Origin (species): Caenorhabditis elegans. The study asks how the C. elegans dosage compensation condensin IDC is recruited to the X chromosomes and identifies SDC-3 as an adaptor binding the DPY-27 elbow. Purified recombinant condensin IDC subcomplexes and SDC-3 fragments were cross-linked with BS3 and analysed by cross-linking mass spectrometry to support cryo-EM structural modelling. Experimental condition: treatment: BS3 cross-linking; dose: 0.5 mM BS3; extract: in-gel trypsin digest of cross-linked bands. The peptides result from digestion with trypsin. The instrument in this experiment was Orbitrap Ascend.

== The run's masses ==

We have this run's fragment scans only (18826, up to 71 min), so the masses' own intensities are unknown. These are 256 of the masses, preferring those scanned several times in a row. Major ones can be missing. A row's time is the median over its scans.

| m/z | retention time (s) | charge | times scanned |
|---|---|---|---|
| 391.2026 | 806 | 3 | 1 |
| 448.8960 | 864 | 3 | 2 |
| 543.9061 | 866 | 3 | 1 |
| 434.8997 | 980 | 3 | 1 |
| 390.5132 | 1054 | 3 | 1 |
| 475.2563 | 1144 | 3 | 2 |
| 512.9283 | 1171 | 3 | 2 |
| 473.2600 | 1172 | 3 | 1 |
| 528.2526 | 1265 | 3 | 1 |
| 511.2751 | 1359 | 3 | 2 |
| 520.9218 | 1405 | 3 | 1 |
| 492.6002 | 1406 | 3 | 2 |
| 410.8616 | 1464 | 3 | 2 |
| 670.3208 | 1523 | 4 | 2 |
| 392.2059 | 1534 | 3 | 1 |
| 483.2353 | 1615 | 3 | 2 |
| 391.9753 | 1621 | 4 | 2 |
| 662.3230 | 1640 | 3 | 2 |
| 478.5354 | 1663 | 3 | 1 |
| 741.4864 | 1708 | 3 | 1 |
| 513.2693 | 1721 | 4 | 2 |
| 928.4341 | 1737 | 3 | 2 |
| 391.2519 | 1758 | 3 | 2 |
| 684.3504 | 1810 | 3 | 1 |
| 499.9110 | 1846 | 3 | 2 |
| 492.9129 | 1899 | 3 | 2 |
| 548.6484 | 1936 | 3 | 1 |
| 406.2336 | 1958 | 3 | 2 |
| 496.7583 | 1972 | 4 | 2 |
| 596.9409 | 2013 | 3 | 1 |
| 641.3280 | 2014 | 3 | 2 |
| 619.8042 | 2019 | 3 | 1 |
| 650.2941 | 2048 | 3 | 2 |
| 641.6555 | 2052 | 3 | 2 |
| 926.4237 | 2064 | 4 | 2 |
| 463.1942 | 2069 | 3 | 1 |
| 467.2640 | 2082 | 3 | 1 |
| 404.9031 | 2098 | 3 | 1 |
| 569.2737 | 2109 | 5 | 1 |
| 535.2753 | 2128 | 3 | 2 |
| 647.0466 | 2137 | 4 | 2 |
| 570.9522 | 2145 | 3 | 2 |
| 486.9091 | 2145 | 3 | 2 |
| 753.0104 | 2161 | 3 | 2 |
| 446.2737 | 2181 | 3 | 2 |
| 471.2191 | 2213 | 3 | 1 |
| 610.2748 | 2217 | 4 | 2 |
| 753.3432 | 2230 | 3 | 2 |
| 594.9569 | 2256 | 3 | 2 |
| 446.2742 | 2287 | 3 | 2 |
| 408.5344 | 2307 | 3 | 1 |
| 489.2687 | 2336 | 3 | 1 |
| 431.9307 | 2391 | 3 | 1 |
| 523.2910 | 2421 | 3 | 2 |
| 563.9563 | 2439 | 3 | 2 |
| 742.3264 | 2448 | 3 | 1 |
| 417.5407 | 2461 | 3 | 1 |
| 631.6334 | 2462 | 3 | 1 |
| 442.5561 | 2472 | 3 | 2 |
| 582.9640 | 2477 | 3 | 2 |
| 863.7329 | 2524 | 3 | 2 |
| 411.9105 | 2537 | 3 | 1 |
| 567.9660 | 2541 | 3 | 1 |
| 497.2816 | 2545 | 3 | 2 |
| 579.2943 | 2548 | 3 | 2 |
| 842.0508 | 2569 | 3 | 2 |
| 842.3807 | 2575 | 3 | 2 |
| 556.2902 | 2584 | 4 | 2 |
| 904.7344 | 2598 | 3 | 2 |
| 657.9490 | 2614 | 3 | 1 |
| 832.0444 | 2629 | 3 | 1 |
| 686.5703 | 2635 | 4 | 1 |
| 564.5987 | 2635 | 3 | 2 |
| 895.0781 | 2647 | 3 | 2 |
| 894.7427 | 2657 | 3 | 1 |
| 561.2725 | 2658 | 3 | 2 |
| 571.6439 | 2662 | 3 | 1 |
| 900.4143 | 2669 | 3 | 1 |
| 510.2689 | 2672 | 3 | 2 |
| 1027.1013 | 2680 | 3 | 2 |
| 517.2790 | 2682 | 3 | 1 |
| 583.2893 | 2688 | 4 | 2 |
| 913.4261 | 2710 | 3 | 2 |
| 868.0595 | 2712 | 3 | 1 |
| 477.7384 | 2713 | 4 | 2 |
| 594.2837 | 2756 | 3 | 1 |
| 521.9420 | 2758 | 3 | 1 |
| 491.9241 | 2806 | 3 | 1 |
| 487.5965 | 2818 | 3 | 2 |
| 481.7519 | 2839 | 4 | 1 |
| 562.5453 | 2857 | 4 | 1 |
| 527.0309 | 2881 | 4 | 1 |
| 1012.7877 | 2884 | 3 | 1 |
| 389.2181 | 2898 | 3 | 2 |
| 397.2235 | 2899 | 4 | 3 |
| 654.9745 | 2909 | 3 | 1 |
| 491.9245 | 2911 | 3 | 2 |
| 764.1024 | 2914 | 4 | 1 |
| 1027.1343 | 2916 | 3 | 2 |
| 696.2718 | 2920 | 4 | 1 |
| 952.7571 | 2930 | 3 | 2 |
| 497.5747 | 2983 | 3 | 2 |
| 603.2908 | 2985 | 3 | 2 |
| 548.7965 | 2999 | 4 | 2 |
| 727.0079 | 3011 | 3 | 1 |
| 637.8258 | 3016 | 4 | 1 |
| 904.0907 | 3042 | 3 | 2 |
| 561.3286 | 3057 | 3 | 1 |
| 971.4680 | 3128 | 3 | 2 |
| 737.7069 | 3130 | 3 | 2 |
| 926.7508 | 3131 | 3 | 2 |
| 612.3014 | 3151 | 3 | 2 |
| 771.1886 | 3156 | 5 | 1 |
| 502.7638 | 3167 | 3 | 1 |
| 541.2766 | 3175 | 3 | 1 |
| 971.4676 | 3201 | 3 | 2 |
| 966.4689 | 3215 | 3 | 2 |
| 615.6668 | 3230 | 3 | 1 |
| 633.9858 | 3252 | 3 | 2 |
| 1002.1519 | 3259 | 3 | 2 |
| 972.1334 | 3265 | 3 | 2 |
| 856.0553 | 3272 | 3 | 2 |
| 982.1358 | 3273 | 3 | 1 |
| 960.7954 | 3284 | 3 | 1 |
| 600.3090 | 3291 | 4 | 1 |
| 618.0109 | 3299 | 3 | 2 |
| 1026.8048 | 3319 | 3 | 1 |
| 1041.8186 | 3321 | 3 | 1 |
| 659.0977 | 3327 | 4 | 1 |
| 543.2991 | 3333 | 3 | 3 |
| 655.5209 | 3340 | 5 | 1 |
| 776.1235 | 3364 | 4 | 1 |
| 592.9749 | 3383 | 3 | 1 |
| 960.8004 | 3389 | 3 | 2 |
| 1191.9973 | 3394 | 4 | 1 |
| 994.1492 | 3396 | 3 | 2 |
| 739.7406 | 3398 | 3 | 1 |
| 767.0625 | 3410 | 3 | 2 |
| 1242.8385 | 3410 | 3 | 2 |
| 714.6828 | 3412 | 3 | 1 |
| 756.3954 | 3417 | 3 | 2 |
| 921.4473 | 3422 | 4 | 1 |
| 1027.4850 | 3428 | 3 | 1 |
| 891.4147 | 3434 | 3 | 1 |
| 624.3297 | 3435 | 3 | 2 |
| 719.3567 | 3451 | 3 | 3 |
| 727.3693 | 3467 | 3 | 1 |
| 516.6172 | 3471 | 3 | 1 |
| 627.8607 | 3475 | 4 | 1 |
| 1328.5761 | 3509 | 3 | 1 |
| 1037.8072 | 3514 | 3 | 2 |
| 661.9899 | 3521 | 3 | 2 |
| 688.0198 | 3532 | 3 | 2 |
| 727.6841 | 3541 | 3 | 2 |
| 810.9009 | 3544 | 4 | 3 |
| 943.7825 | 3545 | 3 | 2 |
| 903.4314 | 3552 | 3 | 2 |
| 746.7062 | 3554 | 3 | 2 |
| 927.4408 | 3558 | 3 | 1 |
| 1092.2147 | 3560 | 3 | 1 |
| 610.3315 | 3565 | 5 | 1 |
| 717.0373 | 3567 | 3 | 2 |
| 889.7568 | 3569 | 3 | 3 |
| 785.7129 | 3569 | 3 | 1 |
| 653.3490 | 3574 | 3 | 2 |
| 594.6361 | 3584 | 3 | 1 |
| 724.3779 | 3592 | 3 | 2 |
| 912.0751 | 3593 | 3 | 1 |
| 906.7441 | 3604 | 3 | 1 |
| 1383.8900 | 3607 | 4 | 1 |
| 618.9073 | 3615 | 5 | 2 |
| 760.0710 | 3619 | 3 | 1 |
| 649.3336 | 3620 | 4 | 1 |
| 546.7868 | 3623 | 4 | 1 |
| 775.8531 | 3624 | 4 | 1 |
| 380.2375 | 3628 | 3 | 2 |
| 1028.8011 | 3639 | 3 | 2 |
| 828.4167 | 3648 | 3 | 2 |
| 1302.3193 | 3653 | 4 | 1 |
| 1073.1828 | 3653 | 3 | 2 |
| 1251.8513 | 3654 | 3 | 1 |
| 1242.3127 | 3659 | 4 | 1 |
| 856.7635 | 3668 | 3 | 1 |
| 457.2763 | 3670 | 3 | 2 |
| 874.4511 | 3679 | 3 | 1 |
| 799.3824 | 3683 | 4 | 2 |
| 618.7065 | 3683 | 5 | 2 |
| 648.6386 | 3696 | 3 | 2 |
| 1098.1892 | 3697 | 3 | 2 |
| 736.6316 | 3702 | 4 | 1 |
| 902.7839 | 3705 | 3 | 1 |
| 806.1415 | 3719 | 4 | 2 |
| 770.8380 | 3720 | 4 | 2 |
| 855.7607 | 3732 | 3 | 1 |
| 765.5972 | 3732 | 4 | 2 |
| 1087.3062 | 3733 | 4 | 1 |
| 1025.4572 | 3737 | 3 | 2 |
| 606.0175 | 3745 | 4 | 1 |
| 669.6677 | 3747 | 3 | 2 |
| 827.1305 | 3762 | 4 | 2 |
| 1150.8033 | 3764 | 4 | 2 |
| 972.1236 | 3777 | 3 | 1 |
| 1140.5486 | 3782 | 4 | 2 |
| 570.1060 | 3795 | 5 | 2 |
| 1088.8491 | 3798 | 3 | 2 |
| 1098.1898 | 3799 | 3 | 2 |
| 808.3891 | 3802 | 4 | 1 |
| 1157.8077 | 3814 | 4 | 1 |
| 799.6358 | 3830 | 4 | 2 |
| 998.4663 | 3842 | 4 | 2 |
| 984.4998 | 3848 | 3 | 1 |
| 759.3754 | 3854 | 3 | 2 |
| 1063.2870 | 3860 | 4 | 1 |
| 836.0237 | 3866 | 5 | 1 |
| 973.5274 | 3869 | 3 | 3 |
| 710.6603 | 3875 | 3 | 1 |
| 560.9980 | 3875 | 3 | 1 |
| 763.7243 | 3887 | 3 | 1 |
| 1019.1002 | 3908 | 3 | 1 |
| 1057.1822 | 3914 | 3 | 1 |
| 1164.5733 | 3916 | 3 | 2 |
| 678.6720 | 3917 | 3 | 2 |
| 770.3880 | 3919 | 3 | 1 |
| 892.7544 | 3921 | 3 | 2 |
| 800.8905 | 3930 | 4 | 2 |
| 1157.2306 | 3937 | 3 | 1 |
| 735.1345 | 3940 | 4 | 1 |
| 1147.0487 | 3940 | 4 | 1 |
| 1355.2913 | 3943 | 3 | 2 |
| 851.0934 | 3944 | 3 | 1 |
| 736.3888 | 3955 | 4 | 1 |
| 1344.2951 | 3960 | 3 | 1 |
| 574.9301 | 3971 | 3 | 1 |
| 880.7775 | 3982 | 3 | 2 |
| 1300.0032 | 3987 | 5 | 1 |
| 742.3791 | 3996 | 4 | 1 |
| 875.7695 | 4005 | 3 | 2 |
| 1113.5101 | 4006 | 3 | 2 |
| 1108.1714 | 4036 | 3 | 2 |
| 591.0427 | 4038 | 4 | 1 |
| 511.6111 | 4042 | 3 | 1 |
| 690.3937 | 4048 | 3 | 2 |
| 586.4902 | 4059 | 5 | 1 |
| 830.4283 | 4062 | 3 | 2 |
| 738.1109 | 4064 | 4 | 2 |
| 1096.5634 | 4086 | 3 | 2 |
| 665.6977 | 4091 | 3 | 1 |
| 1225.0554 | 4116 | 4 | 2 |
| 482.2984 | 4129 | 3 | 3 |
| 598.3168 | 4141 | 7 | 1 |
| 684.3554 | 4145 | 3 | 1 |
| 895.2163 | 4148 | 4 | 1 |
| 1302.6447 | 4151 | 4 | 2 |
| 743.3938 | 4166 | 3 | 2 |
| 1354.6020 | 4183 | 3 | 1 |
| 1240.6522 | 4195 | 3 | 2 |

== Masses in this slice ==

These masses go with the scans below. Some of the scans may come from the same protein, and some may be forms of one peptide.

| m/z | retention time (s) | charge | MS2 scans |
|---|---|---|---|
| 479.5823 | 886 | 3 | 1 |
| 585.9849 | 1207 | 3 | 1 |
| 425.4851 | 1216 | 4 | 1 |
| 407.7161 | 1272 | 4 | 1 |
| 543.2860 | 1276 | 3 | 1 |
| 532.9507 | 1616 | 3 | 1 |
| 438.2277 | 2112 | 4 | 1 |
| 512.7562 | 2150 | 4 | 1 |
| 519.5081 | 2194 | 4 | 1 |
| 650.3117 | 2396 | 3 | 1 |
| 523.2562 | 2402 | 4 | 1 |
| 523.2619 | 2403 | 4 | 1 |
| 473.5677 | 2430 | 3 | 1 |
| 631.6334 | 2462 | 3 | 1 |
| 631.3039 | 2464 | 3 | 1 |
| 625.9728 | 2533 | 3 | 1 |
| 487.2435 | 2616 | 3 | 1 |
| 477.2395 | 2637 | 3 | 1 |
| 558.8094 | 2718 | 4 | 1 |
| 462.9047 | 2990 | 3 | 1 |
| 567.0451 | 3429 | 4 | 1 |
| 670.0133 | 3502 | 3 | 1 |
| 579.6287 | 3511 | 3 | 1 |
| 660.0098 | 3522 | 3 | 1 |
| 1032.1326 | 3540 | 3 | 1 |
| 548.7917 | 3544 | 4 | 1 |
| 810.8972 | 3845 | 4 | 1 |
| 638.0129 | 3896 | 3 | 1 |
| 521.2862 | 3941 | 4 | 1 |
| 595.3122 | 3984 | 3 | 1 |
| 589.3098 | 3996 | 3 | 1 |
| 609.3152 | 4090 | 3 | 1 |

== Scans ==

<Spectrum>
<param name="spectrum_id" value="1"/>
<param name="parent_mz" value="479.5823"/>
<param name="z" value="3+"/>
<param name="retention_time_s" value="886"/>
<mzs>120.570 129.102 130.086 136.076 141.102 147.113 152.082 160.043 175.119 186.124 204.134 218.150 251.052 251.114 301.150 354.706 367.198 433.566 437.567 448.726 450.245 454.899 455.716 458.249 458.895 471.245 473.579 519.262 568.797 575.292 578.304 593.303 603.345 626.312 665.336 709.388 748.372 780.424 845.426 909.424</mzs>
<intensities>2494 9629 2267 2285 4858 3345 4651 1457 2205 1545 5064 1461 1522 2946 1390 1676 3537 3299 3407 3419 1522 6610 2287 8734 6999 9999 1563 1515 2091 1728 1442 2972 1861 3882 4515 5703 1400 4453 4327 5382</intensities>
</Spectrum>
ID: K[Carbamidomethyl]DVKPM[Oxidation]SQQFR
Estimated confidence: 0.65
Alternatives: [Carbamidomethyl]-KDVKPM[Oxidation]SQQFR, probability 0.25
Source protein: Zinc finger protein sdc-3 (sdc-3, P34706)
Peak labels (top candidate):
458.249  precursor-CH4SO+++
909.424  y7
665.336  y5
845.426  y7-CH4SO
626.312  y10++
175.119  y1
568.797  y9++
473.579  precursor-H2O+++
450.245  y3
519.262  y8++
578.304  y4
748.372  y6-CH4SO
301.150  b2

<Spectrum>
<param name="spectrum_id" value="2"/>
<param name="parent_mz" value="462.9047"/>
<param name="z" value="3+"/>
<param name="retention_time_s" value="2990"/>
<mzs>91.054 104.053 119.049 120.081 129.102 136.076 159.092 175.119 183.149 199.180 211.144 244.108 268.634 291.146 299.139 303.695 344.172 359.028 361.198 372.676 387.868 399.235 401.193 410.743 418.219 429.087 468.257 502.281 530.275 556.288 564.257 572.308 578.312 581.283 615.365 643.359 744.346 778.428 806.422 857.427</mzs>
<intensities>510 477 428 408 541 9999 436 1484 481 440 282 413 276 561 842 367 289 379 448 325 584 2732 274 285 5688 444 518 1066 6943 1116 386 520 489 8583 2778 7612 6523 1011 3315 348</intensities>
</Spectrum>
ID: RLEMIYYGWR
Estimated confidence: 0.99
Source protein: Zinc finger protein sdc-3 (sdc-3, P34706)
Peak labels:
136.076  Imm-Y
581.283  y4
643.359  b5
530.275  b4
744.346  y5
418.219  y3
806.422  b6
615.365  a5
399.235  b3
175.119  y1
502.281  a4
778.428  a6
291.146  y4++
104.053  Imm-M
361.198  y2
159.092  Imm-W
244.108  internal-GW
564.257  y4-NH3
857.427  y6
372.676  y5++
344.172  y2-NH3
401.193  y3-NH3

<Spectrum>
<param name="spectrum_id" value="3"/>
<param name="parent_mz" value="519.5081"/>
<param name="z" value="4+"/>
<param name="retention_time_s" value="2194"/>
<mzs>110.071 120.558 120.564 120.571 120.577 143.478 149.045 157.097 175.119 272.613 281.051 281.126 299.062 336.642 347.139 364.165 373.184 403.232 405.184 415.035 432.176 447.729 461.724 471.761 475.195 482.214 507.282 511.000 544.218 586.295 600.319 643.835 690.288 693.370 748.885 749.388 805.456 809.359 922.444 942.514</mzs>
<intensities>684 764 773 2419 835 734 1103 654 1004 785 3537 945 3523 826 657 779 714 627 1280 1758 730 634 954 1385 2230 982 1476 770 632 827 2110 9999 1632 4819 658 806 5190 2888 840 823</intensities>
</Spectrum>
ID: [Carbamyl]-MTAQSQVSWAHPEYIKR
Estimated confidence: 0.85
Source protein: Zinc finger protein sdc-3 (sdc-3, P34706)
Peak labels:
643.835  y10++
805.456  y6
693.370  y11++
475.195  b4
600.319  y9++
690.288  b6
507.282  y8++
471.761  y7++
175.119  y1
482.214  internal-SWAH
942.514  y7
749.388  y12-NH3++ isotope
373.184  internal-VSW
110.071  Imm-H
748.885  y12-NH3++
347.139  b3
544.218  b5-H2O
403.232  y6++

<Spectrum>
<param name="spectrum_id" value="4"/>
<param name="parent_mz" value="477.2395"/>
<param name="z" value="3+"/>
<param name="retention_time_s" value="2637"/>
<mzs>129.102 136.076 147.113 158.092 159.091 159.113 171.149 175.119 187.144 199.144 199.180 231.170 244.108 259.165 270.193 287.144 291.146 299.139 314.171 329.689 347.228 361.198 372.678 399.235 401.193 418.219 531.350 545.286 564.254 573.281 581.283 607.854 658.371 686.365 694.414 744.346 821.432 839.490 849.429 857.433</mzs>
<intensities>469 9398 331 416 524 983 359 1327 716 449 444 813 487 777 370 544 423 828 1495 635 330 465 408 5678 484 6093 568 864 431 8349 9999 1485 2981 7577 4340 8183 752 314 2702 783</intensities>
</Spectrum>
ID: unidentified

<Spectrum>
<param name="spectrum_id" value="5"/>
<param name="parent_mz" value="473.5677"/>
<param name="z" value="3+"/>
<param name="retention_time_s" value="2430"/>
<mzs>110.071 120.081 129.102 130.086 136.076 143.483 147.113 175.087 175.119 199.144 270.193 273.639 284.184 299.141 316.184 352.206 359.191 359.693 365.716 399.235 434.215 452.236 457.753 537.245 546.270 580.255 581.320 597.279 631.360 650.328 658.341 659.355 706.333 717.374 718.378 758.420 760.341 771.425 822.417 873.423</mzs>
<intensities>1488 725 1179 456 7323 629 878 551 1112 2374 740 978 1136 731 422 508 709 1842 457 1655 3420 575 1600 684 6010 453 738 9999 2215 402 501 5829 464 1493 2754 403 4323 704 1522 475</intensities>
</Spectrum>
ID: RLEM[Oxidation]IYYGW[Oxidation]R
Estimated confidence: 0.75
Source protein: Zinc finger protein sdc-3 (sdc-3, P34706), if the peptide is right
Peak labels:
597.279  y4
136.076  Imm-Y
546.270  b4
659.355  b5
760.341  y5
434.215  y3
631.360  a5
399.235  b3
822.417  b6
175.119  y1
273.639  b4++
270.193  b2
299.141  y4++
452.236  precursor-CH4SO+++
873.423  y6
580.255  y4-NH3
758.420  b6-CH4SO

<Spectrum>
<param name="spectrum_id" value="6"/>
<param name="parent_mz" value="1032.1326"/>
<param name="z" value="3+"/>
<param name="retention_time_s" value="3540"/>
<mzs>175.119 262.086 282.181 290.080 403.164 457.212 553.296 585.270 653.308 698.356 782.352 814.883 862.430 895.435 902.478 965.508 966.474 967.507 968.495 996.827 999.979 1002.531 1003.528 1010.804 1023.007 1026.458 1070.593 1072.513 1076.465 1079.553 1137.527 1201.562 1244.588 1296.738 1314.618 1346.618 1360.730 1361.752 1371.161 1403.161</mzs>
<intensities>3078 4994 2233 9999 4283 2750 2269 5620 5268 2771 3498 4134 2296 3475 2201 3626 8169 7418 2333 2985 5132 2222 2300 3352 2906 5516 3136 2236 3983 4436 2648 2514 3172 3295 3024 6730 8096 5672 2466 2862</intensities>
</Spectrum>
ID: C[Carbamidomethyl]EIGMLTDGDRDVLNSTENM[Dioxidation]LLGAYM[Oxidation]K
Estimated confidence: 0.20
Alternatives: C[Carbamidomethyl]EIGM[Oxidation]LTDGDRDVLNSTENMLLGAYM[Dioxidation]K, probability 0.10; C[Carbamidomethyl]EIGM[Oxidation]LTDGDRDVLNSTENM[Dioxidation]LLGAYMK, probability 0.10
Source protein: Zinc finger protein sdc-3 (sdc-3, P34706), if the peptide is right
Peak labels (top candidate):
290.080  b2
1346.618  y24++
585.270  y5
1026.458  precursor-NH3+++
262.086  a2
403.164  b3
1010.804  precursor-CH4SO+++
1314.618  y24-CH4SO++
1403.161  y25++
698.356  y6
457.212  y3
1371.161  y25-CH4SO++

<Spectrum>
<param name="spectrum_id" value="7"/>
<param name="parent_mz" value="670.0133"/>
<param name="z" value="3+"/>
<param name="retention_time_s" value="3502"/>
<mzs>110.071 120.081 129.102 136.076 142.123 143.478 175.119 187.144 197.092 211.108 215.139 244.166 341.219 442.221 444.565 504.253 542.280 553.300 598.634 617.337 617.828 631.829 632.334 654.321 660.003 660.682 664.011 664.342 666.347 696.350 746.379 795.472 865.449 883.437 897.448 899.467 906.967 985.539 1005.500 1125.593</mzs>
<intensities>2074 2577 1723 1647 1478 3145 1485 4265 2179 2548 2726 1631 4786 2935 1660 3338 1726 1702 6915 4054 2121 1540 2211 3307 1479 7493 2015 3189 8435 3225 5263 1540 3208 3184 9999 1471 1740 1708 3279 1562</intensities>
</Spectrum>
ID: unknown

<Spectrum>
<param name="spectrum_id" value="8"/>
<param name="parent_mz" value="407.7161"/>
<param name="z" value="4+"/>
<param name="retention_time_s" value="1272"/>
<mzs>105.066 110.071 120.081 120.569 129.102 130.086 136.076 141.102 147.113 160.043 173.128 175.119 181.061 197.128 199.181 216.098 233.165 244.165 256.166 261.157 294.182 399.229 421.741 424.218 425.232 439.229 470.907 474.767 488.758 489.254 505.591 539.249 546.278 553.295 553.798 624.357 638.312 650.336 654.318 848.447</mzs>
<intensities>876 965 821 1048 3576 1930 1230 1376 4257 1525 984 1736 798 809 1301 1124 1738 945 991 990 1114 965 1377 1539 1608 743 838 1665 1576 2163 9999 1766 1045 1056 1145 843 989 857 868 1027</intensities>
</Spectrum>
ID: LSQEHK[Carbamidomethyl]PLVDYNK
Estimated confidence: 0.25
Alternatives: LSQEH[Carbamidomethyl]KPLVDYNK, probability 0.25; [Carbamidomethyl]-LSQEHKPLVDYNK, probability 0.15; LSQE[Carbamidomethyl]HKPLVDYNK, probability 0.10
Source protein: Zinc finger protein sdc-3 (sdc-3, P34706), if the peptide is right
Peak labels (top candidate):
505.591  y12+++
147.113  y1
129.102  y1-H2O
130.086  y1-NH3
539.249  y4
424.218  y3
136.076  Imm-Y
216.098  internal-SQ
848.447  y7
261.157  y2
638.312  y5
173.128  a2
110.071  Imm-H
650.336  y10++
439.229  b7++

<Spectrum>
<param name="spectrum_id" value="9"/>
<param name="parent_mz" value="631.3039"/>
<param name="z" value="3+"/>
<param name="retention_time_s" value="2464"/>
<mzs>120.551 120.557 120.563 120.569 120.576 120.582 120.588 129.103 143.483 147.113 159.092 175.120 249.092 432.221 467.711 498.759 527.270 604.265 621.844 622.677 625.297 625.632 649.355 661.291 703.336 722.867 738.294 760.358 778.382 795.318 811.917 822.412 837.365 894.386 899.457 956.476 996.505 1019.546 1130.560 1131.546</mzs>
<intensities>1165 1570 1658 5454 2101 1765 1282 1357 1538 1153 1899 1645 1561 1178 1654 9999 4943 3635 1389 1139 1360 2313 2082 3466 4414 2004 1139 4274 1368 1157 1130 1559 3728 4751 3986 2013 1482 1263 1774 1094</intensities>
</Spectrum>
ID: M[Oxidation]TAQSQVSWAHPEYIK
Estimated confidence: 0.90
Source protein: Zinc finger protein sdc-3 (sdc-3, P34706)
Peak labels:
625.632  precursor-NH3+++
649.355  y5
722.867  y12++
159.092  Imm-W
1130.560  y9
249.092  b2
822.412  y14++
778.382  y13-NH3++
625.297  precursor-H2O+++
129.103  y1-H2O
147.113  y1

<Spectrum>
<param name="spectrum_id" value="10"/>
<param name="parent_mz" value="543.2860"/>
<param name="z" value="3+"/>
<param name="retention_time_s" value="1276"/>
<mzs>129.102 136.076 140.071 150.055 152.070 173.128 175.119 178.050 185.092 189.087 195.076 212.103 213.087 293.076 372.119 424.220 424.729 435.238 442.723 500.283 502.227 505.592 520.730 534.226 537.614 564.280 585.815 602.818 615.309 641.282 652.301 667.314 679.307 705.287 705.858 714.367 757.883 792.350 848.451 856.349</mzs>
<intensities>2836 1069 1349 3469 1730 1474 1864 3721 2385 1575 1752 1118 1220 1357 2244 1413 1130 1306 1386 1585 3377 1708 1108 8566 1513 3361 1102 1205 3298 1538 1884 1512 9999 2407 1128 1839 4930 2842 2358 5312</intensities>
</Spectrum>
ID: LSQEH[Carbamidomethyl]KPLVDYNK
Estimated confidence: 0.60
Alternatives: LSQEHK[Carbamidomethyl]PLVDYNK, probability 0.25
Source protein: Zinc finger protein sdc-3 (sdc-3, P34706)
Peak labels (top candidate):
757.883  y12++
129.102  y1-H2O
848.451  y7
652.301  b5
714.367  y11++
505.592  y12+++
537.614  precursor-NH3+++
173.128  a2
424.220  y3
602.818  b10++
424.729  y7++
705.858  y11-NH3++
585.815  y9++
136.076  Imm-Y

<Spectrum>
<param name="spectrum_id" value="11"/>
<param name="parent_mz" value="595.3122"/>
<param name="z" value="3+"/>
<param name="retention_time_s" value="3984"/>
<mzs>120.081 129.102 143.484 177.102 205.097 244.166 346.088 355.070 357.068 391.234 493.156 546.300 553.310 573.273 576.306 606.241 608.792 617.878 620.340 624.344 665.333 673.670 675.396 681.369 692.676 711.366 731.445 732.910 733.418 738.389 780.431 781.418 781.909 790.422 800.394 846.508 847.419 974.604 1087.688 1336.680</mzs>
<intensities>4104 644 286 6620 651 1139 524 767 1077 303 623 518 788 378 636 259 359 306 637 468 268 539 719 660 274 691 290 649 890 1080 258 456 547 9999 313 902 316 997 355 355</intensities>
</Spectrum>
ID: GFDDDFIKLLTQFPK
Estimated confidence: 0.99
Source protein: Zinc finger protein sdc-3 (sdc-3, P34706)
Peak labels:
790.422  y13++
177.102  a2
120.081  Imm-F
244.166  y2
974.604  y8
846.508  y7
733.418  y6
675.396  y11++
205.097  b2
732.910  y12++
129.102  y1-H2O
620.340  y5
576.306  y14+++
493.156  internal-FDDD
781.909  y13-NH3++
346.088  internal-DDD
781.418  y13-H2O++
1087.688  y9
617.878  y10++
391.234  y3

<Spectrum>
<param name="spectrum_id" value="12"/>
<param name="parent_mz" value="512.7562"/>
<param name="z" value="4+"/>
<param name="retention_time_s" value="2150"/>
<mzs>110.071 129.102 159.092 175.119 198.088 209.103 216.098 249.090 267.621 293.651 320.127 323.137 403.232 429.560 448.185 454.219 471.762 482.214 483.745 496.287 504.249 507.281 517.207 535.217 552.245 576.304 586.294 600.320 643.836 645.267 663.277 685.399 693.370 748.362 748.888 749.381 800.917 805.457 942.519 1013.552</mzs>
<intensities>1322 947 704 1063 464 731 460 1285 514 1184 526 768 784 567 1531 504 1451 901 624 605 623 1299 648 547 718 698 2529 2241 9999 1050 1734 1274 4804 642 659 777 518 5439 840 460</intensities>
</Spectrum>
Against scan 9, the neutral mass is about 156.11 Da heavier. Recurring here: that scan's b2. Shifted by that mass, divided by the ion's charge: scan 9's y5 to 805.457 (y6 here), y12++ to 800.917 (y13++ here).
ID: M[Oxidation]TAQSQVSWAHPEYIKR
Estimated confidence: 0.99
Source protein: Zinc finger protein sdc-3 (sdc-3, P34706)
Peak labels:
643.836  y10++
805.457  y6
693.370  y11++
600.320  y9++
663.277  b6
448.185  b4
471.762  y7++
110.071  Imm-H
507.281  y8++
249.090  b2
175.119  y1
645.267  b6-H2O
482.214  internal-SWAH
942.519  y7
403.232  y6++
209.103  internal-AH
159.092  Imm-W
748.888  y12-NH3++
517.207  b5-H2O
429.560  y10+++
535.217  b5
320.127  b3
800.917  y13++
198.088  internal-QS-H2O
216.098  internal-QS
1013.552  y8

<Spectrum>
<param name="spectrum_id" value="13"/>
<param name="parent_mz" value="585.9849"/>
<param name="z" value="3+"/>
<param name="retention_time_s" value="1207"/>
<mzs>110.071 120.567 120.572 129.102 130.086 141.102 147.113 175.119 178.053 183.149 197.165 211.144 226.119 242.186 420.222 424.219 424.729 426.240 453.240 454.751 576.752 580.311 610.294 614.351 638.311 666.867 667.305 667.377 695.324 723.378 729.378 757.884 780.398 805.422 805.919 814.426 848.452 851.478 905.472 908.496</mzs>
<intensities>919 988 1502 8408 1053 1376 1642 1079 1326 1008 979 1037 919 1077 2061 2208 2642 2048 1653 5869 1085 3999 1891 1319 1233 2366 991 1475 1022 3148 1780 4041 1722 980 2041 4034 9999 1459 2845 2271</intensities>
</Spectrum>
ID: KLSQEHK[Carbamidomethyl]PLVDYNK
Estimated confidence: 0.35
Alternatives: KLSQEH[Carbamidomethyl]KPLVDYNK, probability 0.30; KLSQE[Carbamidomethyl]HKPLVDYNK, probability 0.10
Source protein: Zinc finger protein sdc-3 (sdc-3, P34706), if the peptide is right
Peak labels (top candidate):
848.452  y7
129.102  y1-H2O
454.751  b7++
757.884  y12++
814.426  y13++
580.311  precursor-NH3+++
723.378  b6
424.729  y7++
666.867  b11++
908.496  b7
424.219  y3
805.919  y13-NH3++
147.113  y1
638.311  y5
242.186  b2
130.086  y1-NH3
211.144  internal-PL
183.149  internal-PL-CO
805.422  b13++
110.071  Imm-H

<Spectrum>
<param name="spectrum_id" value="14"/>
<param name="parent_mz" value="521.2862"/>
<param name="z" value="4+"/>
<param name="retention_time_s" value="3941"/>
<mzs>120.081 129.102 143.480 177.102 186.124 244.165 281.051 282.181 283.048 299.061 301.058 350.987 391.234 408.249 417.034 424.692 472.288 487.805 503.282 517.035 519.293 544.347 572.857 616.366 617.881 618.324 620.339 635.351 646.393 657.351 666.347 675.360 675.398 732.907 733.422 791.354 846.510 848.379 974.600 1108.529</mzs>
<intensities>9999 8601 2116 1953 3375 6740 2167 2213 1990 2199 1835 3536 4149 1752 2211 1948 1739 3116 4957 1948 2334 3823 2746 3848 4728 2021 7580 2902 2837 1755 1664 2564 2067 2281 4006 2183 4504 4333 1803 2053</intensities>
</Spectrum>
Compared with scan 11, the neutral mass is about 298.20 Da heavier. Shared peaks include scan 11's y3, y5, y6, y7, y8, y10++, y11++ and y12++.
ID: IK[Carbamidomethyl]GFDDDFIKLLTQFPK
Estimated confidence: 0.55
Alternatives: IKGFD[Carbamidomethyl]DDFIKLLTQFPK, probability 0.15; [Carbamidomethyl]-IKGFDDDFIKLLTQFPK, probability 0.05
Source protein: Zinc finger protein sdc-3 (sdc-3, P34706), if the peptide is right
Peak labels (top candidate):
120.081  Imm-F
129.102  y1-H2O
620.339  y5
244.165  y2
617.881  y10++
846.510  y7
848.379  b7
391.234  y3
733.422  y6
544.347  y9++
487.805  y8++
675.360  b11++
519.293  y4
732.907  y12++
282.181  b2-NH3
675.398  y11++
1108.529  b9
618.324  b5
424.692  b7++
517.035  precursor-NH3++++
974.600  y8
666.347  b11-H2O++

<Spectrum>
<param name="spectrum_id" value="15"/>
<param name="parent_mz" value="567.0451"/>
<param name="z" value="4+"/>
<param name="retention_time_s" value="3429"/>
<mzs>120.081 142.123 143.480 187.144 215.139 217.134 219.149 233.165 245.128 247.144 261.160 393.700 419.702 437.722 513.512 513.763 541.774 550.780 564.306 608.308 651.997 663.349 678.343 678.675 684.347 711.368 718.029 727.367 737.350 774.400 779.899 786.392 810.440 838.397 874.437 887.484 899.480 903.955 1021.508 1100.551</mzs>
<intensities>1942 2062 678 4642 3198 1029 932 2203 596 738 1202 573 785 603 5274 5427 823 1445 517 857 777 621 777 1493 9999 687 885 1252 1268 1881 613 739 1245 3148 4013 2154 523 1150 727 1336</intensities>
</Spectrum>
ID: ITPFTFHGVISNITEM[Oxidation]K[Carbamidomethyl]EK
Estimated confidence: 0.45
Alternatives: ITPFTFHGVISNITEM[Oxidation]KE[Carbamidomethyl]K, probability 0.20; ITPFTFHGVISNITEM[Oxidation]KEK[Carbamidomethyl], probability 0.10
Source protein: Zinc finger protein sdc-3 (sdc-3, P34706), if the peptide is right
Peak labels (top candidate):
684.347  y17+++
513.763  y17++++ isotope
513.512  y17++++
187.144  a2
215.139  b2
838.397  y6
887.484  y7-CH4SO
120.081  Imm-F
774.400  y6-CH4SO
737.350  y5
903.955  y15++
217.134  internal-PF-CO
718.029  y18+++
608.308  y4
419.702  y6++
651.997  y16+++
711.368  y12++
779.899  y13++
245.128  internal-PF

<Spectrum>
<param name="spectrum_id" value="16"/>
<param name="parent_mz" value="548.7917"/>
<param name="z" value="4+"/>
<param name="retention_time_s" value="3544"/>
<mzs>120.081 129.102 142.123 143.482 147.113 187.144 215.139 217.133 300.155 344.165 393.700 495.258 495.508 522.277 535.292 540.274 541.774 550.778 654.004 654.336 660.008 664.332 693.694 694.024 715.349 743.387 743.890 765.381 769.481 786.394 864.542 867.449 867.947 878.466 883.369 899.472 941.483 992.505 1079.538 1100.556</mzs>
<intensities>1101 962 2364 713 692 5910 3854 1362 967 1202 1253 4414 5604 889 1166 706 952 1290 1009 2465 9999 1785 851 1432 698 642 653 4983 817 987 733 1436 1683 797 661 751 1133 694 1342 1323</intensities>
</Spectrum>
ID: ITPFTFHGVISNITEMKEK
Estimated confidence: 0.99
Source protein: Zinc finger protein sdc-3 (sdc-3, P34706)
Peak labels:
660.008  y17+++
187.144  a2
495.508  y17++++ isotope
765.381  y6
495.258  y17++++
215.139  b2
664.332  y5
867.947  y15++ isotope
867.449  y15++
694.024  y18+++ isotope
1079.538  y9
535.292  y4
120.081  Imm-F
129.102  y1-H2O
693.694  y18+++
878.466  y7
540.274  y9++
992.505  y8
147.113  y1
743.890  y13++ isotope
743.387  y13++

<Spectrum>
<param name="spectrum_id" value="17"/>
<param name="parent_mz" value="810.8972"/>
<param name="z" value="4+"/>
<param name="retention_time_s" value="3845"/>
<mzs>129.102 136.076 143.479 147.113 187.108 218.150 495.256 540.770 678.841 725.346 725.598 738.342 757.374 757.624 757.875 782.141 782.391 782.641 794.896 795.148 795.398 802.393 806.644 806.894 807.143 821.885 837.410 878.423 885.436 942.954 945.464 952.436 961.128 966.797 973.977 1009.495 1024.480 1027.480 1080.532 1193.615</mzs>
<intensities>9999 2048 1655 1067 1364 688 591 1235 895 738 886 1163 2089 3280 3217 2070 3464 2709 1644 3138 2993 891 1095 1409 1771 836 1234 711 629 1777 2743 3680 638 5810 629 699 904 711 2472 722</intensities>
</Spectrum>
ID: DVKPM[Oxidation]SQQFRDFFIEYLKDVNENYAK
Estimated confidence: 0.99
Source protein: Zinc finger protein sdc-3 (sdc-3, P34706)
Peak labels:
129.102  y1-H2O
966.797  y23+++
952.436  y8
782.391  y25++++ isotope
757.624  y24++++ isotope
757.875  y24++++ 2nd isotope
795.148  precursor-CH4SO++++ isotope
795.398  precursor-CH4SO++++ 2nd isotope
782.641  y25++++ 2nd isotope
1080.532  y9
757.374  y24++++
782.141  y25++++
136.076  Imm-Y
942.954  b15++
807.143  precursor-NH3++++ 2nd isotope
794.896  precursor-CH4SO++++
806.894  precursor-NH3++++ isotope
187.108  a2
540.770  y9++
837.410  y7
738.342  y6
806.644  precursor-NH3++++
147.113  y1
1024.480  b16++
678.841  y11++
725.598  y23++++ isotope
821.885  b13++
725.346  y23++++
1193.615  y10
878.423  b14++
1009.495  y24+++
218.150  y2
885.436  y21+++
495.256  y4

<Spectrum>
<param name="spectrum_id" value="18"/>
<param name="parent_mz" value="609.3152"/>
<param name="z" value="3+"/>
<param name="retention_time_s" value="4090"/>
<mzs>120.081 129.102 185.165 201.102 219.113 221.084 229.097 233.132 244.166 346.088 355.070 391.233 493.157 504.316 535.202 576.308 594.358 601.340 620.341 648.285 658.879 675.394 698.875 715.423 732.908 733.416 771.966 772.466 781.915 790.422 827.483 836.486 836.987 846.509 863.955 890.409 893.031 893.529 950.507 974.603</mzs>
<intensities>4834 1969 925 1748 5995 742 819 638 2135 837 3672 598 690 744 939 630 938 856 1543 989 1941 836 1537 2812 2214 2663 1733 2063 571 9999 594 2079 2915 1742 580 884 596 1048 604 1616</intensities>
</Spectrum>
Compared with scan 11, this peptide measures about 42.01 Da heavier. The peaks in common include scan 11's y5, y6, y7, y8, y11++, y12++, y13++ and y14+++.
ID: [Acetyl]-GFDDDFIKLLTQFPK
Estimated confidence: 0.75
Source protein: Zinc finger protein sdc-3 (sdc-3, P34706), if the peptide is right
Peak labels:
790.422  y13++
219.113  a2
120.081  Imm-F
733.416  y6
732.908  y12++
244.166  y2
129.102  y1-H2O
846.509  y7
974.603  y8
620.341  y5
346.088  internal-DDD
675.394  y11++
229.097  b2-H2O
493.157  internal-FDDD
576.308  y14+++
391.233  y3
863.955  y14++
781.915  y13-NH3++

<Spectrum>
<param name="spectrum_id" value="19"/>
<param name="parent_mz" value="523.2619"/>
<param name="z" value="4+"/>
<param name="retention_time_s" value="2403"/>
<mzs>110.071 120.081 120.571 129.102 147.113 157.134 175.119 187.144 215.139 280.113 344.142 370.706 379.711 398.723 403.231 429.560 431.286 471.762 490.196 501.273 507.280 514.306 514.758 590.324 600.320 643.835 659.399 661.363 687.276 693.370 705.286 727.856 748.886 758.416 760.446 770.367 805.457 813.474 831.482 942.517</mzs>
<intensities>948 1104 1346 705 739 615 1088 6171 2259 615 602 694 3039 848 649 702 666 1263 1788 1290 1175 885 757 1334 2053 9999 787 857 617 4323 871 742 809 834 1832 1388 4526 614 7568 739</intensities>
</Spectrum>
Against scan 12, this peptide measures about 42.02 Da heavier. Recurring here: scan 12's y6++, y7, y7++, y8++, y9++, y10++, y10+++ and y11++. Moved by the same mass: scan 12's b4 to 490.196, b6 to 705.286.
ID: [Acetyl]-M[Oxidation]TAQSQVSWAHPEYIKR
Estimated confidence: 0.80
Source protein: Zinc finger protein sdc-3 (sdc-3, P34706), if the peptide is right
Peak labels:
643.835  y10++
805.457  y6
693.370  y11++
600.320  y9++
490.196  b4
471.762  y7++
507.280  y8++
175.119  y1
110.071  Imm-H
705.286  b6
748.886  y12-NH3++
942.517  y7
429.560  y10+++
403.231  y6++
687.276  b6-H2O

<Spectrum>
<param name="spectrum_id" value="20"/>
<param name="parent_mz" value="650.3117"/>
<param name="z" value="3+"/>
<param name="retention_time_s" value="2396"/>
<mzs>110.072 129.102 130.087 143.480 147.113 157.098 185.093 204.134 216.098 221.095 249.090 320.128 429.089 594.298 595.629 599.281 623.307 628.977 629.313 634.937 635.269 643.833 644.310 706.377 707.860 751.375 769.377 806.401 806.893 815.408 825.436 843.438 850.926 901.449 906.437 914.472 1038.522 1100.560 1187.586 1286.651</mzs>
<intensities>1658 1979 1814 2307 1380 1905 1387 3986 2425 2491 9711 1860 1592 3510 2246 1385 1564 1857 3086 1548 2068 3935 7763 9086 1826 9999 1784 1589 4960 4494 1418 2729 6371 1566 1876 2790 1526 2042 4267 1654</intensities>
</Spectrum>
Against scan 9, the neutral mass is about 57.02 Da heavier. Shared peaks include scan 9's b2 and y1. Moved by the same mass, divided by the ion's charge: scan 9's y5 to 706.377, y9 to 1187.586, y12++ to 751.375, y14++ to 850.926.
ID: M[Oxidation]TAQSQVSWAHPE[Carbamidomethyl]YIK
Estimated confidence: 0.70
Source protein: Zinc finger protein sdc-3 (sdc-3, P34706), if the peptide is right
Peak labels:
751.375  y12++
249.090  b2
706.377  y5
644.310  precursor-H2O+++
850.926  y14++
806.893  y13-NH3++
815.408  y13++
1187.586  y9
643.833  y10++
594.298  y9++
629.313  precursor-CH4SO+++ isotope
914.472  y7
843.438  y6
221.095  a2
216.098  internal-QS
1100.560  y8
129.102  y1-H2O
320.128  b3
628.977  precursor-CH4SO+++
707.860  y11++
130.087  y1-NH3
110.072  Imm-H
1286.651  y10
806.401  y13-H2O++
901.449  y15++
185.093  b2-CH4SO
599.281  b6-CH4SO
147.113  y1

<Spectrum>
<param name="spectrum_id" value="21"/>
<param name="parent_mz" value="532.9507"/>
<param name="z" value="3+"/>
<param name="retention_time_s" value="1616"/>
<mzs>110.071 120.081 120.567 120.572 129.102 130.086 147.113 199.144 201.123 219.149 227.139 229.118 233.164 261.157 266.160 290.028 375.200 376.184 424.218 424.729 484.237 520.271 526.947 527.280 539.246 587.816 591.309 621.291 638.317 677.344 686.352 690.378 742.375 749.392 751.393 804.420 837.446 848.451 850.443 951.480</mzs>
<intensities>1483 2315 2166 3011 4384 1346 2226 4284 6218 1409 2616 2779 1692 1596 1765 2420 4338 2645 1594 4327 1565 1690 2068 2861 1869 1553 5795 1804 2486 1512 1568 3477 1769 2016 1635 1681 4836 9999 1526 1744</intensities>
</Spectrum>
ID: [Delta:H(2)C(2)]-LSQEHKPLVDYNK
Estimated confidence: 0.70
Source protein: Zinc finger protein sdc-3 (sdc-3, P34706), if the peptide is right
Peak labels:
848.451  y7
129.102  y1-H2O
375.200  b6++
424.729  y7++
199.144  a2
527.280  precursor-NH3+++
227.139  b2
638.317  y5
147.113  y1
526.947  precursor-H2O+++
749.392  b6
539.246  y4
266.160  internal-HK
751.393  y6
261.157  y2
424.218  y3
484.237  b4
677.344  y11-NH3++
110.071  Imm-H
130.086  y1-NH3

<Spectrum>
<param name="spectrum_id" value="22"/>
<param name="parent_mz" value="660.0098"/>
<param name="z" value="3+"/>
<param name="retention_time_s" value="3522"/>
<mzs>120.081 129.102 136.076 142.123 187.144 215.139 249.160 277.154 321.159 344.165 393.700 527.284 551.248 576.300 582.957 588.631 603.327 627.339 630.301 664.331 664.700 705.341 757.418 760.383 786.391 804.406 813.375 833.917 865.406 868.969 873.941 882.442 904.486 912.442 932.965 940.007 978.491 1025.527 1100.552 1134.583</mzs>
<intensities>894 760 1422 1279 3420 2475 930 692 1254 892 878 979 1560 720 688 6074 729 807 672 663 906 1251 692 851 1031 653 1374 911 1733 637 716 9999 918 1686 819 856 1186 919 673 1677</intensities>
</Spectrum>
ID: PFTFHGVISNITEMKEK
Estimated confidence: 0.80
Source protein: Zinc finger protein sdc-3 (sdc-3, P34706), if the peptide is right
Peak labels:
786.391  b7
120.081  Imm-F
344.165  b6++
393.700  b7++
129.102  y1-H2O
1100.552  b10
630.301  b5
664.331  y5

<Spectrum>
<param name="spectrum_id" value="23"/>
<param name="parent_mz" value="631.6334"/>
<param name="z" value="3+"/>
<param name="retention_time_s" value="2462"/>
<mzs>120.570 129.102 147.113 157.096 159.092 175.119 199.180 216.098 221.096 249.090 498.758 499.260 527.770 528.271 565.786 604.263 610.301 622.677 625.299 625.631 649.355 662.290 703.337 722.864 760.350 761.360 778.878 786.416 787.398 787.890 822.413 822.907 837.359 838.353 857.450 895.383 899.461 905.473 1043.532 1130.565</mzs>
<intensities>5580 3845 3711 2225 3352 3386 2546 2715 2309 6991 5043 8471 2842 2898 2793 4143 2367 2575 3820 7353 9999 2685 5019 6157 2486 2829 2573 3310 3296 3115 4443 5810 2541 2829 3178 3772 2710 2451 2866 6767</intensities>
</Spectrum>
Compared with scan 9, the neutral mass is about 0.99 Da heavier. The peaks in common include scan 9's b2, y1, y5, y9 and y12++. Moved by the same mass, divided by the ion's charge: scan 9's y14++ to 822.907.
ID: M[Oxidation]TAQ[Deamidated]SQVSWAHPEYIK
Estimated confidence: 0.95
Source protein: Zinc finger protein sdc-3 (sdc-3, P34706)
Peak labels:
649.355  y5
625.631  precursor-H2O+++
249.090  b2
1130.565  y9
722.864  y12++
822.907  y14++
129.102  y1-H2O
147.113  y1
159.092  Imm-W
786.416  y6
857.450  y7
1043.532  y8
565.786  y9++
216.098  internal-SQ
662.290  b12-H2O++
778.878  y13-NH3++
610.301  precursor-CH4SO+++
221.096  a2

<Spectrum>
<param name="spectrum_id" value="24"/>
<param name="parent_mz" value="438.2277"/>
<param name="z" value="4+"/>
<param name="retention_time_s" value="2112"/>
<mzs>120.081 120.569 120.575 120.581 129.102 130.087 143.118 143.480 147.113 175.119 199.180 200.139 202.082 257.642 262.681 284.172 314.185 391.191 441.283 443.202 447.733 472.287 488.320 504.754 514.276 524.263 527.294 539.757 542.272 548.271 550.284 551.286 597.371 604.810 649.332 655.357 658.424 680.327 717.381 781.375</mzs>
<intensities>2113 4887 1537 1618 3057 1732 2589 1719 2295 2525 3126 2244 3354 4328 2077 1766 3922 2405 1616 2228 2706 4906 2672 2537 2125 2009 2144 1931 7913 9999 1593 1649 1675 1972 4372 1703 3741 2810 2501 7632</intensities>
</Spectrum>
ID: TFHGVISNITEM[Oxidation]KEK
Estimated confidence: 0.99
Source protein: Zinc finger protein sdc-3 (sdc-3, P34706)
Peak labels:
548.271  y9++
542.272  b5
781.375  y6
202.082  internal-SN
129.102  y1-H2O
680.327  y5
447.733  y7++
504.754  y8++
717.381  y6-CH4SO
391.191  y6++
147.113  y1
443.202  b4
514.276  a5
120.081  Imm-F
524.263  b5-H2O
604.810  y10++
539.757  y9-NH3++
130.087  y1-NH3
655.357  b6
551.286  y4
550.284  y14+++

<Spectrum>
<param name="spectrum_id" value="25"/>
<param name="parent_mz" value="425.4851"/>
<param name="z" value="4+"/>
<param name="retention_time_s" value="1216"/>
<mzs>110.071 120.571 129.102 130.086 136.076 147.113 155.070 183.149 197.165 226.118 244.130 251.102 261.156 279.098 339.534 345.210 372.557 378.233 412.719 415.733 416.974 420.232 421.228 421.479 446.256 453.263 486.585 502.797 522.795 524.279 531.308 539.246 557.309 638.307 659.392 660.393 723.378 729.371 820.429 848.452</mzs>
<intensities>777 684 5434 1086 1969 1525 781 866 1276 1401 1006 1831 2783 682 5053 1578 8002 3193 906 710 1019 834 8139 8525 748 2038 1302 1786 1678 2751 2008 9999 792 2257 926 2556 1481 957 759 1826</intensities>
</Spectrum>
ID: KLSQEHKPLVDYNK
Estimated confidence: 0.99
Source protein: Zinc finger protein sdc-3 (sdc-3, P34706)
Peak labels:
539.246  y4
421.479  precursor-NH3++++ isotope
421.228  precursor-NH3++++
129.102  y1-H2O
261.156  y2
524.279  y13+++
531.308  b9++
136.076  Imm-Y
251.102  internal-DY-CO
848.452  y7
522.795  b9-NH3++
147.113  y1
723.378  b6
486.585  y12+++
130.086  y1-NH3
244.130  y2-NH3
729.371  y12++
557.309  y9++
110.071  Imm-H
279.098  internal-DY

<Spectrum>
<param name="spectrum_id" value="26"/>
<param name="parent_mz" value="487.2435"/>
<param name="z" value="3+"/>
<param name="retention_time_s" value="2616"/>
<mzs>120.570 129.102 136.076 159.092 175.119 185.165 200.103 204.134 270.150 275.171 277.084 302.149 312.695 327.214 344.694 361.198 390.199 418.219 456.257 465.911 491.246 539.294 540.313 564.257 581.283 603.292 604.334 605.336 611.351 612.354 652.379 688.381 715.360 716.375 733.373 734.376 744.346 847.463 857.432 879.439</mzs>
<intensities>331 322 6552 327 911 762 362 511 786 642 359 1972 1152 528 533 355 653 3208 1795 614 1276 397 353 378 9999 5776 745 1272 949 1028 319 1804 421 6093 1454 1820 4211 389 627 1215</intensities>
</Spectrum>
Compared with scan 2, the neutral mass is about 73.02 Da heavier. Shared peaks include that scan's y1, y2, y3, y4, y5 and y6. Moved by the same mass: scan 2's b4 to 603.292, b5 to 716.375, b6 to 879.439.
ID: [Carbamidomethyl]-RLEM[Oxidation]IYYGWR
Estimated confidence: 0.65
Source protein: Zinc finger protein sdc-3 (sdc-3, P34706), if the peptide is right
Peak labels:
581.283  y4
136.076  Imm-Y
716.375  b5
603.292  b4
744.346  y5
418.219  y3
302.149  b4++
688.381  a5
456.257  b3
879.439  b6
175.119  y1
857.432  y6
465.911  precursor-CH4SO+++
327.214  b2
539.294  b4-CH4SO
564.257  y4-NH3
277.084  internal-EM[Oxidation]
361.198  y2
159.092  Imm-W
652.379  b5-CH4SO

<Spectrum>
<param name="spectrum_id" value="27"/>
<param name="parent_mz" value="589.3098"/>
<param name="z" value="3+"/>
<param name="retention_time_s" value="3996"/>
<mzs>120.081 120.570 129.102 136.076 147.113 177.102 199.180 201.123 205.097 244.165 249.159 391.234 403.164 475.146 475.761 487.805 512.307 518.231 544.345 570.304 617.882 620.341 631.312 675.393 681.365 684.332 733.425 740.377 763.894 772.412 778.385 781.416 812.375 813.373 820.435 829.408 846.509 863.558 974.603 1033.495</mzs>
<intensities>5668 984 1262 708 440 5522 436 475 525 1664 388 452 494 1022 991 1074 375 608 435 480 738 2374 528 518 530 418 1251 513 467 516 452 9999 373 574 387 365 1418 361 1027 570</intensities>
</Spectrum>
ID: GFD[Dehydrated]DDFIKLLTQFPK
Estimated confidence: 0.45
Alternatives: GFDD[Dehydrated]DFIKLLTQFPK, probability 0.45
Source protein: Zinc finger protein sdc-3 (sdc-3, P34706)
Peak labels (top candidate):
781.416  y13++
120.081  Imm-F
177.102  a2
620.341  y5
244.165  y2
846.509  y7
129.102  y1-H2O
733.425  y6
487.805  y8++
974.603  y8
475.146  internal-FD[Dehydrated]DD
617.882  y10++
1033.495  b9
205.097  b2
675.393  y11++
772.412  y13-H2O++
570.304  y14+++
391.234  y3
147.113  y1
544.345  y9++

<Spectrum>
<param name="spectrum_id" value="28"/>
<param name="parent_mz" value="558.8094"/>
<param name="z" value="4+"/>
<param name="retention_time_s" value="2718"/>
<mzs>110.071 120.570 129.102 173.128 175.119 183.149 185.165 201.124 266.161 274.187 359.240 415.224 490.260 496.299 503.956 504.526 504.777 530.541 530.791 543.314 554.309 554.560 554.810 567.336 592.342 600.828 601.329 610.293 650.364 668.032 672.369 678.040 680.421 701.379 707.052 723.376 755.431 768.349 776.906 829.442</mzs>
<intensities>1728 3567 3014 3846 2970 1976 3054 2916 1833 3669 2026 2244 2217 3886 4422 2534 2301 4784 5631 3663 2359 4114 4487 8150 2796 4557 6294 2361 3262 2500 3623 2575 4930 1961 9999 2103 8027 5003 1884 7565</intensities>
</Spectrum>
ID: LSQEHKPLVDYNKLAHALR
Estimated confidence: 0.99
Source protein: Zinc finger protein sdc-3 (sdc-3, P34706)
Peak labels:
707.052  y18+++
567.336  y5
755.431  y13++
601.329  y10++ isotope
530.791  y18++++ isotope
680.421  y6
530.541  y18++++
600.828  y10++
554.810  precursor-NH3++++ isotope
503.956  y13+++
554.560  precursor-NH3++++
496.299  y4
173.128  a2
543.314  y9++
650.364  y11++
175.119  y1
201.124  b2
592.342  y15+++
678.040  y17+++
554.309  precursor-H2O++++
723.376  b6
359.240  y3
776.906  b13++
266.161  internal-HK
110.071  Imm-H

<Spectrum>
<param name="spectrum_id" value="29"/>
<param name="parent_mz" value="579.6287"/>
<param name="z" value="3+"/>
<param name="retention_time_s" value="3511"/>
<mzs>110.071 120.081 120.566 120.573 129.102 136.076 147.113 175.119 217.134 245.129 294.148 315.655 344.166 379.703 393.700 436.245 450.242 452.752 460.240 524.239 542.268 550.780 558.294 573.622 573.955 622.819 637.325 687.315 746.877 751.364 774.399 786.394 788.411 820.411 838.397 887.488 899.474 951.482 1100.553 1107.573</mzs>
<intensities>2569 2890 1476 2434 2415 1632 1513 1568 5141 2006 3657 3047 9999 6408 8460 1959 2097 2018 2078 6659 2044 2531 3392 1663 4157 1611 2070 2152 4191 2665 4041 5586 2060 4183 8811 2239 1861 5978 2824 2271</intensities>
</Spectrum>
ID: PFTFHGVISNITEM[Oxidation]K
Estimated confidence: 0.99
Source protein: Zinc finger protein sdc-3 (sdc-3, P34706)
Peak labels:
344.166  b6++
838.397  y7
393.700  b7++
524.239  y4
951.482  y8
786.394  b7
217.134  a2
746.877  y13++
820.411  y14++
573.955  precursor-NH3+++
774.399  y7-CH4SO
294.148  y2
558.294  precursor-CH4SO+++
315.655  b5++
120.081  Imm-F
1100.553  b10
751.364  y6
110.071  Imm-H
550.780  b10++
129.102  y1-H2O
1107.573  y10
887.488  y8-CH4SO
450.242  b8++
460.240  y4-CH4SO
637.325  y5
788.411  y14-CH4SO++
542.268  b10-NH3++
245.129  b2
899.474  b8
573.622  precursor-H2O+++
622.819  y11++
147.113  y1

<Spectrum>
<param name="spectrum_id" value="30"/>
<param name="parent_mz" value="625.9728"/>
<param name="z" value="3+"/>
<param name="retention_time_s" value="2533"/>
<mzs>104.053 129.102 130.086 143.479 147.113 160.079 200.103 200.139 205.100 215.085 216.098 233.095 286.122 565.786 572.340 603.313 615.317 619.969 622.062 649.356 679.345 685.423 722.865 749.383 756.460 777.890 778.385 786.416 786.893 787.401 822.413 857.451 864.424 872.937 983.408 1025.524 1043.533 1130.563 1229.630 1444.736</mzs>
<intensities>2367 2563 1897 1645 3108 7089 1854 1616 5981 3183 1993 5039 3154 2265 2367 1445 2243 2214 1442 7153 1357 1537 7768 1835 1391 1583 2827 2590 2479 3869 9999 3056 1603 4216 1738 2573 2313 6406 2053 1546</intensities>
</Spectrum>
Against scan 9, the neutral mass is about 15.99 Da lighter. Shared peaks include that scan's y1, y5, y9, y12++ and y14++. Moved by the same mass: that scan's b2 to 233.095.
ID: MTAQSQVSWAHPEYIK
Estimated confidence: 0.99
Source protein: Zinc finger protein sdc-3 (sdc-3, P34706)
Peak labels:
822.413  y14++
722.865  y12++
649.356  y5
1130.563  y9
205.100  a2
233.095  b2
872.937  y15++
787.401  y13++ isotope
215.085  b2-H2O
286.122  b3-H2O
147.113  y1
857.451  y7
778.385  y13-NH3++
786.416  y6
1025.524  y8-H2O
129.102  y1-H2O
786.893  y13++
104.053  Imm-M
1043.533  y8
565.786  y9++
615.317  y10++
619.969  precursor-H2O+++
1229.630  y10
216.098  internal-QS
130.086  y1-NH3
200.103  internal-AQ
864.424  y15-NH3++
777.890  y13-H2O++
679.345  y11++

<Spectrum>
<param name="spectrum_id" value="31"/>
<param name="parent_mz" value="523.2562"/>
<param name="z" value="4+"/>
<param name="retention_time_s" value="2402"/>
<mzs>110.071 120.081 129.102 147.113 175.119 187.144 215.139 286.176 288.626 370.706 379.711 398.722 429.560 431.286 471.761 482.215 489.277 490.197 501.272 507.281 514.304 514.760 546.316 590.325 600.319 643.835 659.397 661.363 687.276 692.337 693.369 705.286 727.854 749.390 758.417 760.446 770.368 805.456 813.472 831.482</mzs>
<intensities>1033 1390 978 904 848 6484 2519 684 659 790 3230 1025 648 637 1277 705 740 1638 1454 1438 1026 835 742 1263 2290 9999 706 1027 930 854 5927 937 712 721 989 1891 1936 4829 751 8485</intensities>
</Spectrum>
Compared with scan 12, the neutral mass is about 42.00 Da heavier. Recurring here: that scan's y1, y6, y7++, y8++, y9++, y10++, y10+++ and y11++. Shifted by that mass: scan 12's b4 to 490.197, b6 to 705.286.
ID: [Acetyl]-M[Oxidation]TAQSQVSWAHPEYIKR
Estimated confidence: 0.80
Source protein: Zinc finger protein sdc-3 (sdc-3, P34706), if the peptide is right
Peak labels:
643.835  y10++
693.369  y11++
805.456  y6
600.319  y9++
490.197  b4
507.281  y8++
471.761  y7++
110.071  Imm-H
705.286  b6
687.276  b6-H2O
175.119  y1
482.215  internal-SWAH
429.560  y10+++

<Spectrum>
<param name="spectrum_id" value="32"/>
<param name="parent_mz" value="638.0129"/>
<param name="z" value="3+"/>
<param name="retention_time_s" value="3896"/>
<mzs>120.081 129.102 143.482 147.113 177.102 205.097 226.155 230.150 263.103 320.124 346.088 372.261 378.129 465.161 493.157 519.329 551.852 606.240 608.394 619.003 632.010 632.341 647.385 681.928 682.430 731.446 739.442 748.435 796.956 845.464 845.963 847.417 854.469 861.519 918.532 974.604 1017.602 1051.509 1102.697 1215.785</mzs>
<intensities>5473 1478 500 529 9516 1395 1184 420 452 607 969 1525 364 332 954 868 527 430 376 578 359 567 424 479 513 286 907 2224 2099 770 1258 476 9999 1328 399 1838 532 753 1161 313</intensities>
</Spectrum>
Relative to scan 11, this peptide measures about 128.10 Da heavier. Shared peaks include scan 11's b2. Shifted by that mass: scan 11's y2 to 372.261 (y3 here), y3 to 519.329 (y4 here), y5 to 748.435 (y6 here), y6 to 861.519 (y7 here), y7 to 974.604 (y8 here).
ID: GFDDDFIKLLTQFPKK
Estimated confidence: 0.99
Source protein: Zinc finger protein sdc-3 (sdc-3, P34706)
Peak labels:
854.469  y14++
177.102  a2
120.081  Imm-F
748.435  y6
796.956  y13++
974.604  y8
372.261  y3
129.102  y1-H2O
205.097  b2
861.519  y7
845.963  y14-NH3++
226.155  internal-PK
1102.697  y9
346.088  internal-DDD
493.157  internal-FDDD
739.442  y12++
519.329  y4
845.464  y14-H2O++
1051.509  b9
320.124  b3
619.003  y15+++
632.341  precursor-NH3+++
147.113  y1
551.852  y9++
682.430  y11++ isotope
681.928  y11++
263.103  internal-FD
647.385  y5
608.394  y10++
378.129  internal-FDD
632.010  precursor-H2O+++
1215.785  y10

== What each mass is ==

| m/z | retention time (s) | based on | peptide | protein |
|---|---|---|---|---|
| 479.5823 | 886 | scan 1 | K[Carbamidomethyl]DVKPM[Oxidation]SQQFR (site uncertain) | sdc-3 |
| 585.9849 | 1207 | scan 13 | KLSQEHK[Carbamidomethyl]PLVDYNK (only a guess) | sdc-3, if the peptide is right |
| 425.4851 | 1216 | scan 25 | KLSQEHKPLVDYNK | sdc-3 |
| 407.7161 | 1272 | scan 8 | LSQEHK[Carbamidomethyl]PLVDYNK (only a guess) | sdc-3, if the peptide is right |
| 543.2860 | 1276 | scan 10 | LSQEH[Carbamidomethyl]KPLVDYNK (site uncertain) | sdc-3 |
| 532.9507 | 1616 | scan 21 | [Delta:H(2)C(2)]-LSQEHKPLVDYNK (uncertain) | sdc-3, if the peptide is right |
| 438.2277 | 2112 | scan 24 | TFHGVISNITEM[Oxidation]KEK | sdc-3 |
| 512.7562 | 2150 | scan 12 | M[Oxidation]TAQSQVSWAHPEYIKR | sdc-3 |
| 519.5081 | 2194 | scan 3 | [Carbamyl]-MTAQSQVSWAHPEYIKR | sdc-3 |
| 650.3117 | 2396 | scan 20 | M[Oxidation]TAQSQVSWAHPE[Carbamidomethyl]YIK (uncertain) | sdc-3, if the peptide is right |
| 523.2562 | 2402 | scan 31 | [Acetyl]-M[Oxidation]TAQSQVSWAHPEYIKR (uncertain) | sdc-3, if the peptide is right |
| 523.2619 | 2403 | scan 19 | [Acetyl]-M[Oxidation]TAQSQVSWAHPEYIKR (uncertain) | sdc-3, if the peptide is right |
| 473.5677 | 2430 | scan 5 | RLEM[Oxidation]IYYGW[Oxidation]R (uncertain) | sdc-3, if the peptide is right |
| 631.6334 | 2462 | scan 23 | M[Oxidation]TAQ[Deamidated]SQVSWAHPEYIK | sdc-3 |
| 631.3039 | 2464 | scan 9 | M[Oxidation]TAQSQVSWAHPEYIK | sdc-3 |
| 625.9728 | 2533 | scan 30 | MTAQSQVSWAHPEYIK | sdc-3 |
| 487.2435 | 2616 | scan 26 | [Carbamidomethyl]-RLEM[Oxidation]IYYGWR (uncertain) | sdc-3, if the peptide is right |
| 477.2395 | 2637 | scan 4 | unlabelled | - |
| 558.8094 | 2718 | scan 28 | LSQEHKPLVDYNKLAHALR | sdc-3 |
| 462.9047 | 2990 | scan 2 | RLEMIYYGWR | sdc-3 |
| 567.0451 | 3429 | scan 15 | ITPFTFHGVISNITEM[Oxidation]K[Carbamidomethyl]EK (only a guess) | sdc-3, if the peptide is right |
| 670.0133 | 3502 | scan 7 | unlabelled | - |
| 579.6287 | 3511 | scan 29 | PFTFHGVISNITEM[Oxidation]K | sdc-3 |
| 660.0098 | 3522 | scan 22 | PFTFHGVISNITEMKEK (uncertain) | sdc-3, if the peptide is right |
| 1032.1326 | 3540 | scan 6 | C[Carbamidomethyl]EIGMLTDGDRDVLNSTENM[Dioxidation]LLGAYM[Oxidation]K (only a guess) | sdc-3, if the peptide is right |
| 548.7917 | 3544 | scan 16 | ITPFTFHGVISNITEMKEK | sdc-3 |
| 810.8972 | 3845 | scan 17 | DVKPM[Oxidation]SQQFRDFFIEYLKDVNENYAK | sdc-3 |
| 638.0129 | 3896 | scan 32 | GFDDDFIKLLTQFPKK | sdc-3 |
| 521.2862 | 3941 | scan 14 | IK[Carbamidomethyl]GFDDDFIKLLTQFPK (uncertain) | sdc-3, if the peptide is right |
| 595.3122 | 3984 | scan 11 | GFDDDFIKLLTQFPK | sdc-3 |
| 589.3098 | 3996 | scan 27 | GFD[Dehydrated]DDFIKLLTQFPK (site uncertain) | sdc-3 |
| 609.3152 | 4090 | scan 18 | [Acetyl]-GFDDDFIKLLTQFPK (uncertain) | sdc-3, if the peptide is right |

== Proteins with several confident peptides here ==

- Scans 1, 2, 3, 9, 10, 11, 12, 16, 17, 23, 24, 25, 27, 28, 29, 30 and 32: 13 peptides of Zinc finger protein sdc-3 (sdc-3, P34706). These scans cover residues 1864-1898, 1910-1928, 1964-1990 and 2008-2034 of its 2150 residues. Scans 5, 6, 8, 13, 14, 15, 18, 19, 20, 21, 22, 26 and 31 may belong here too.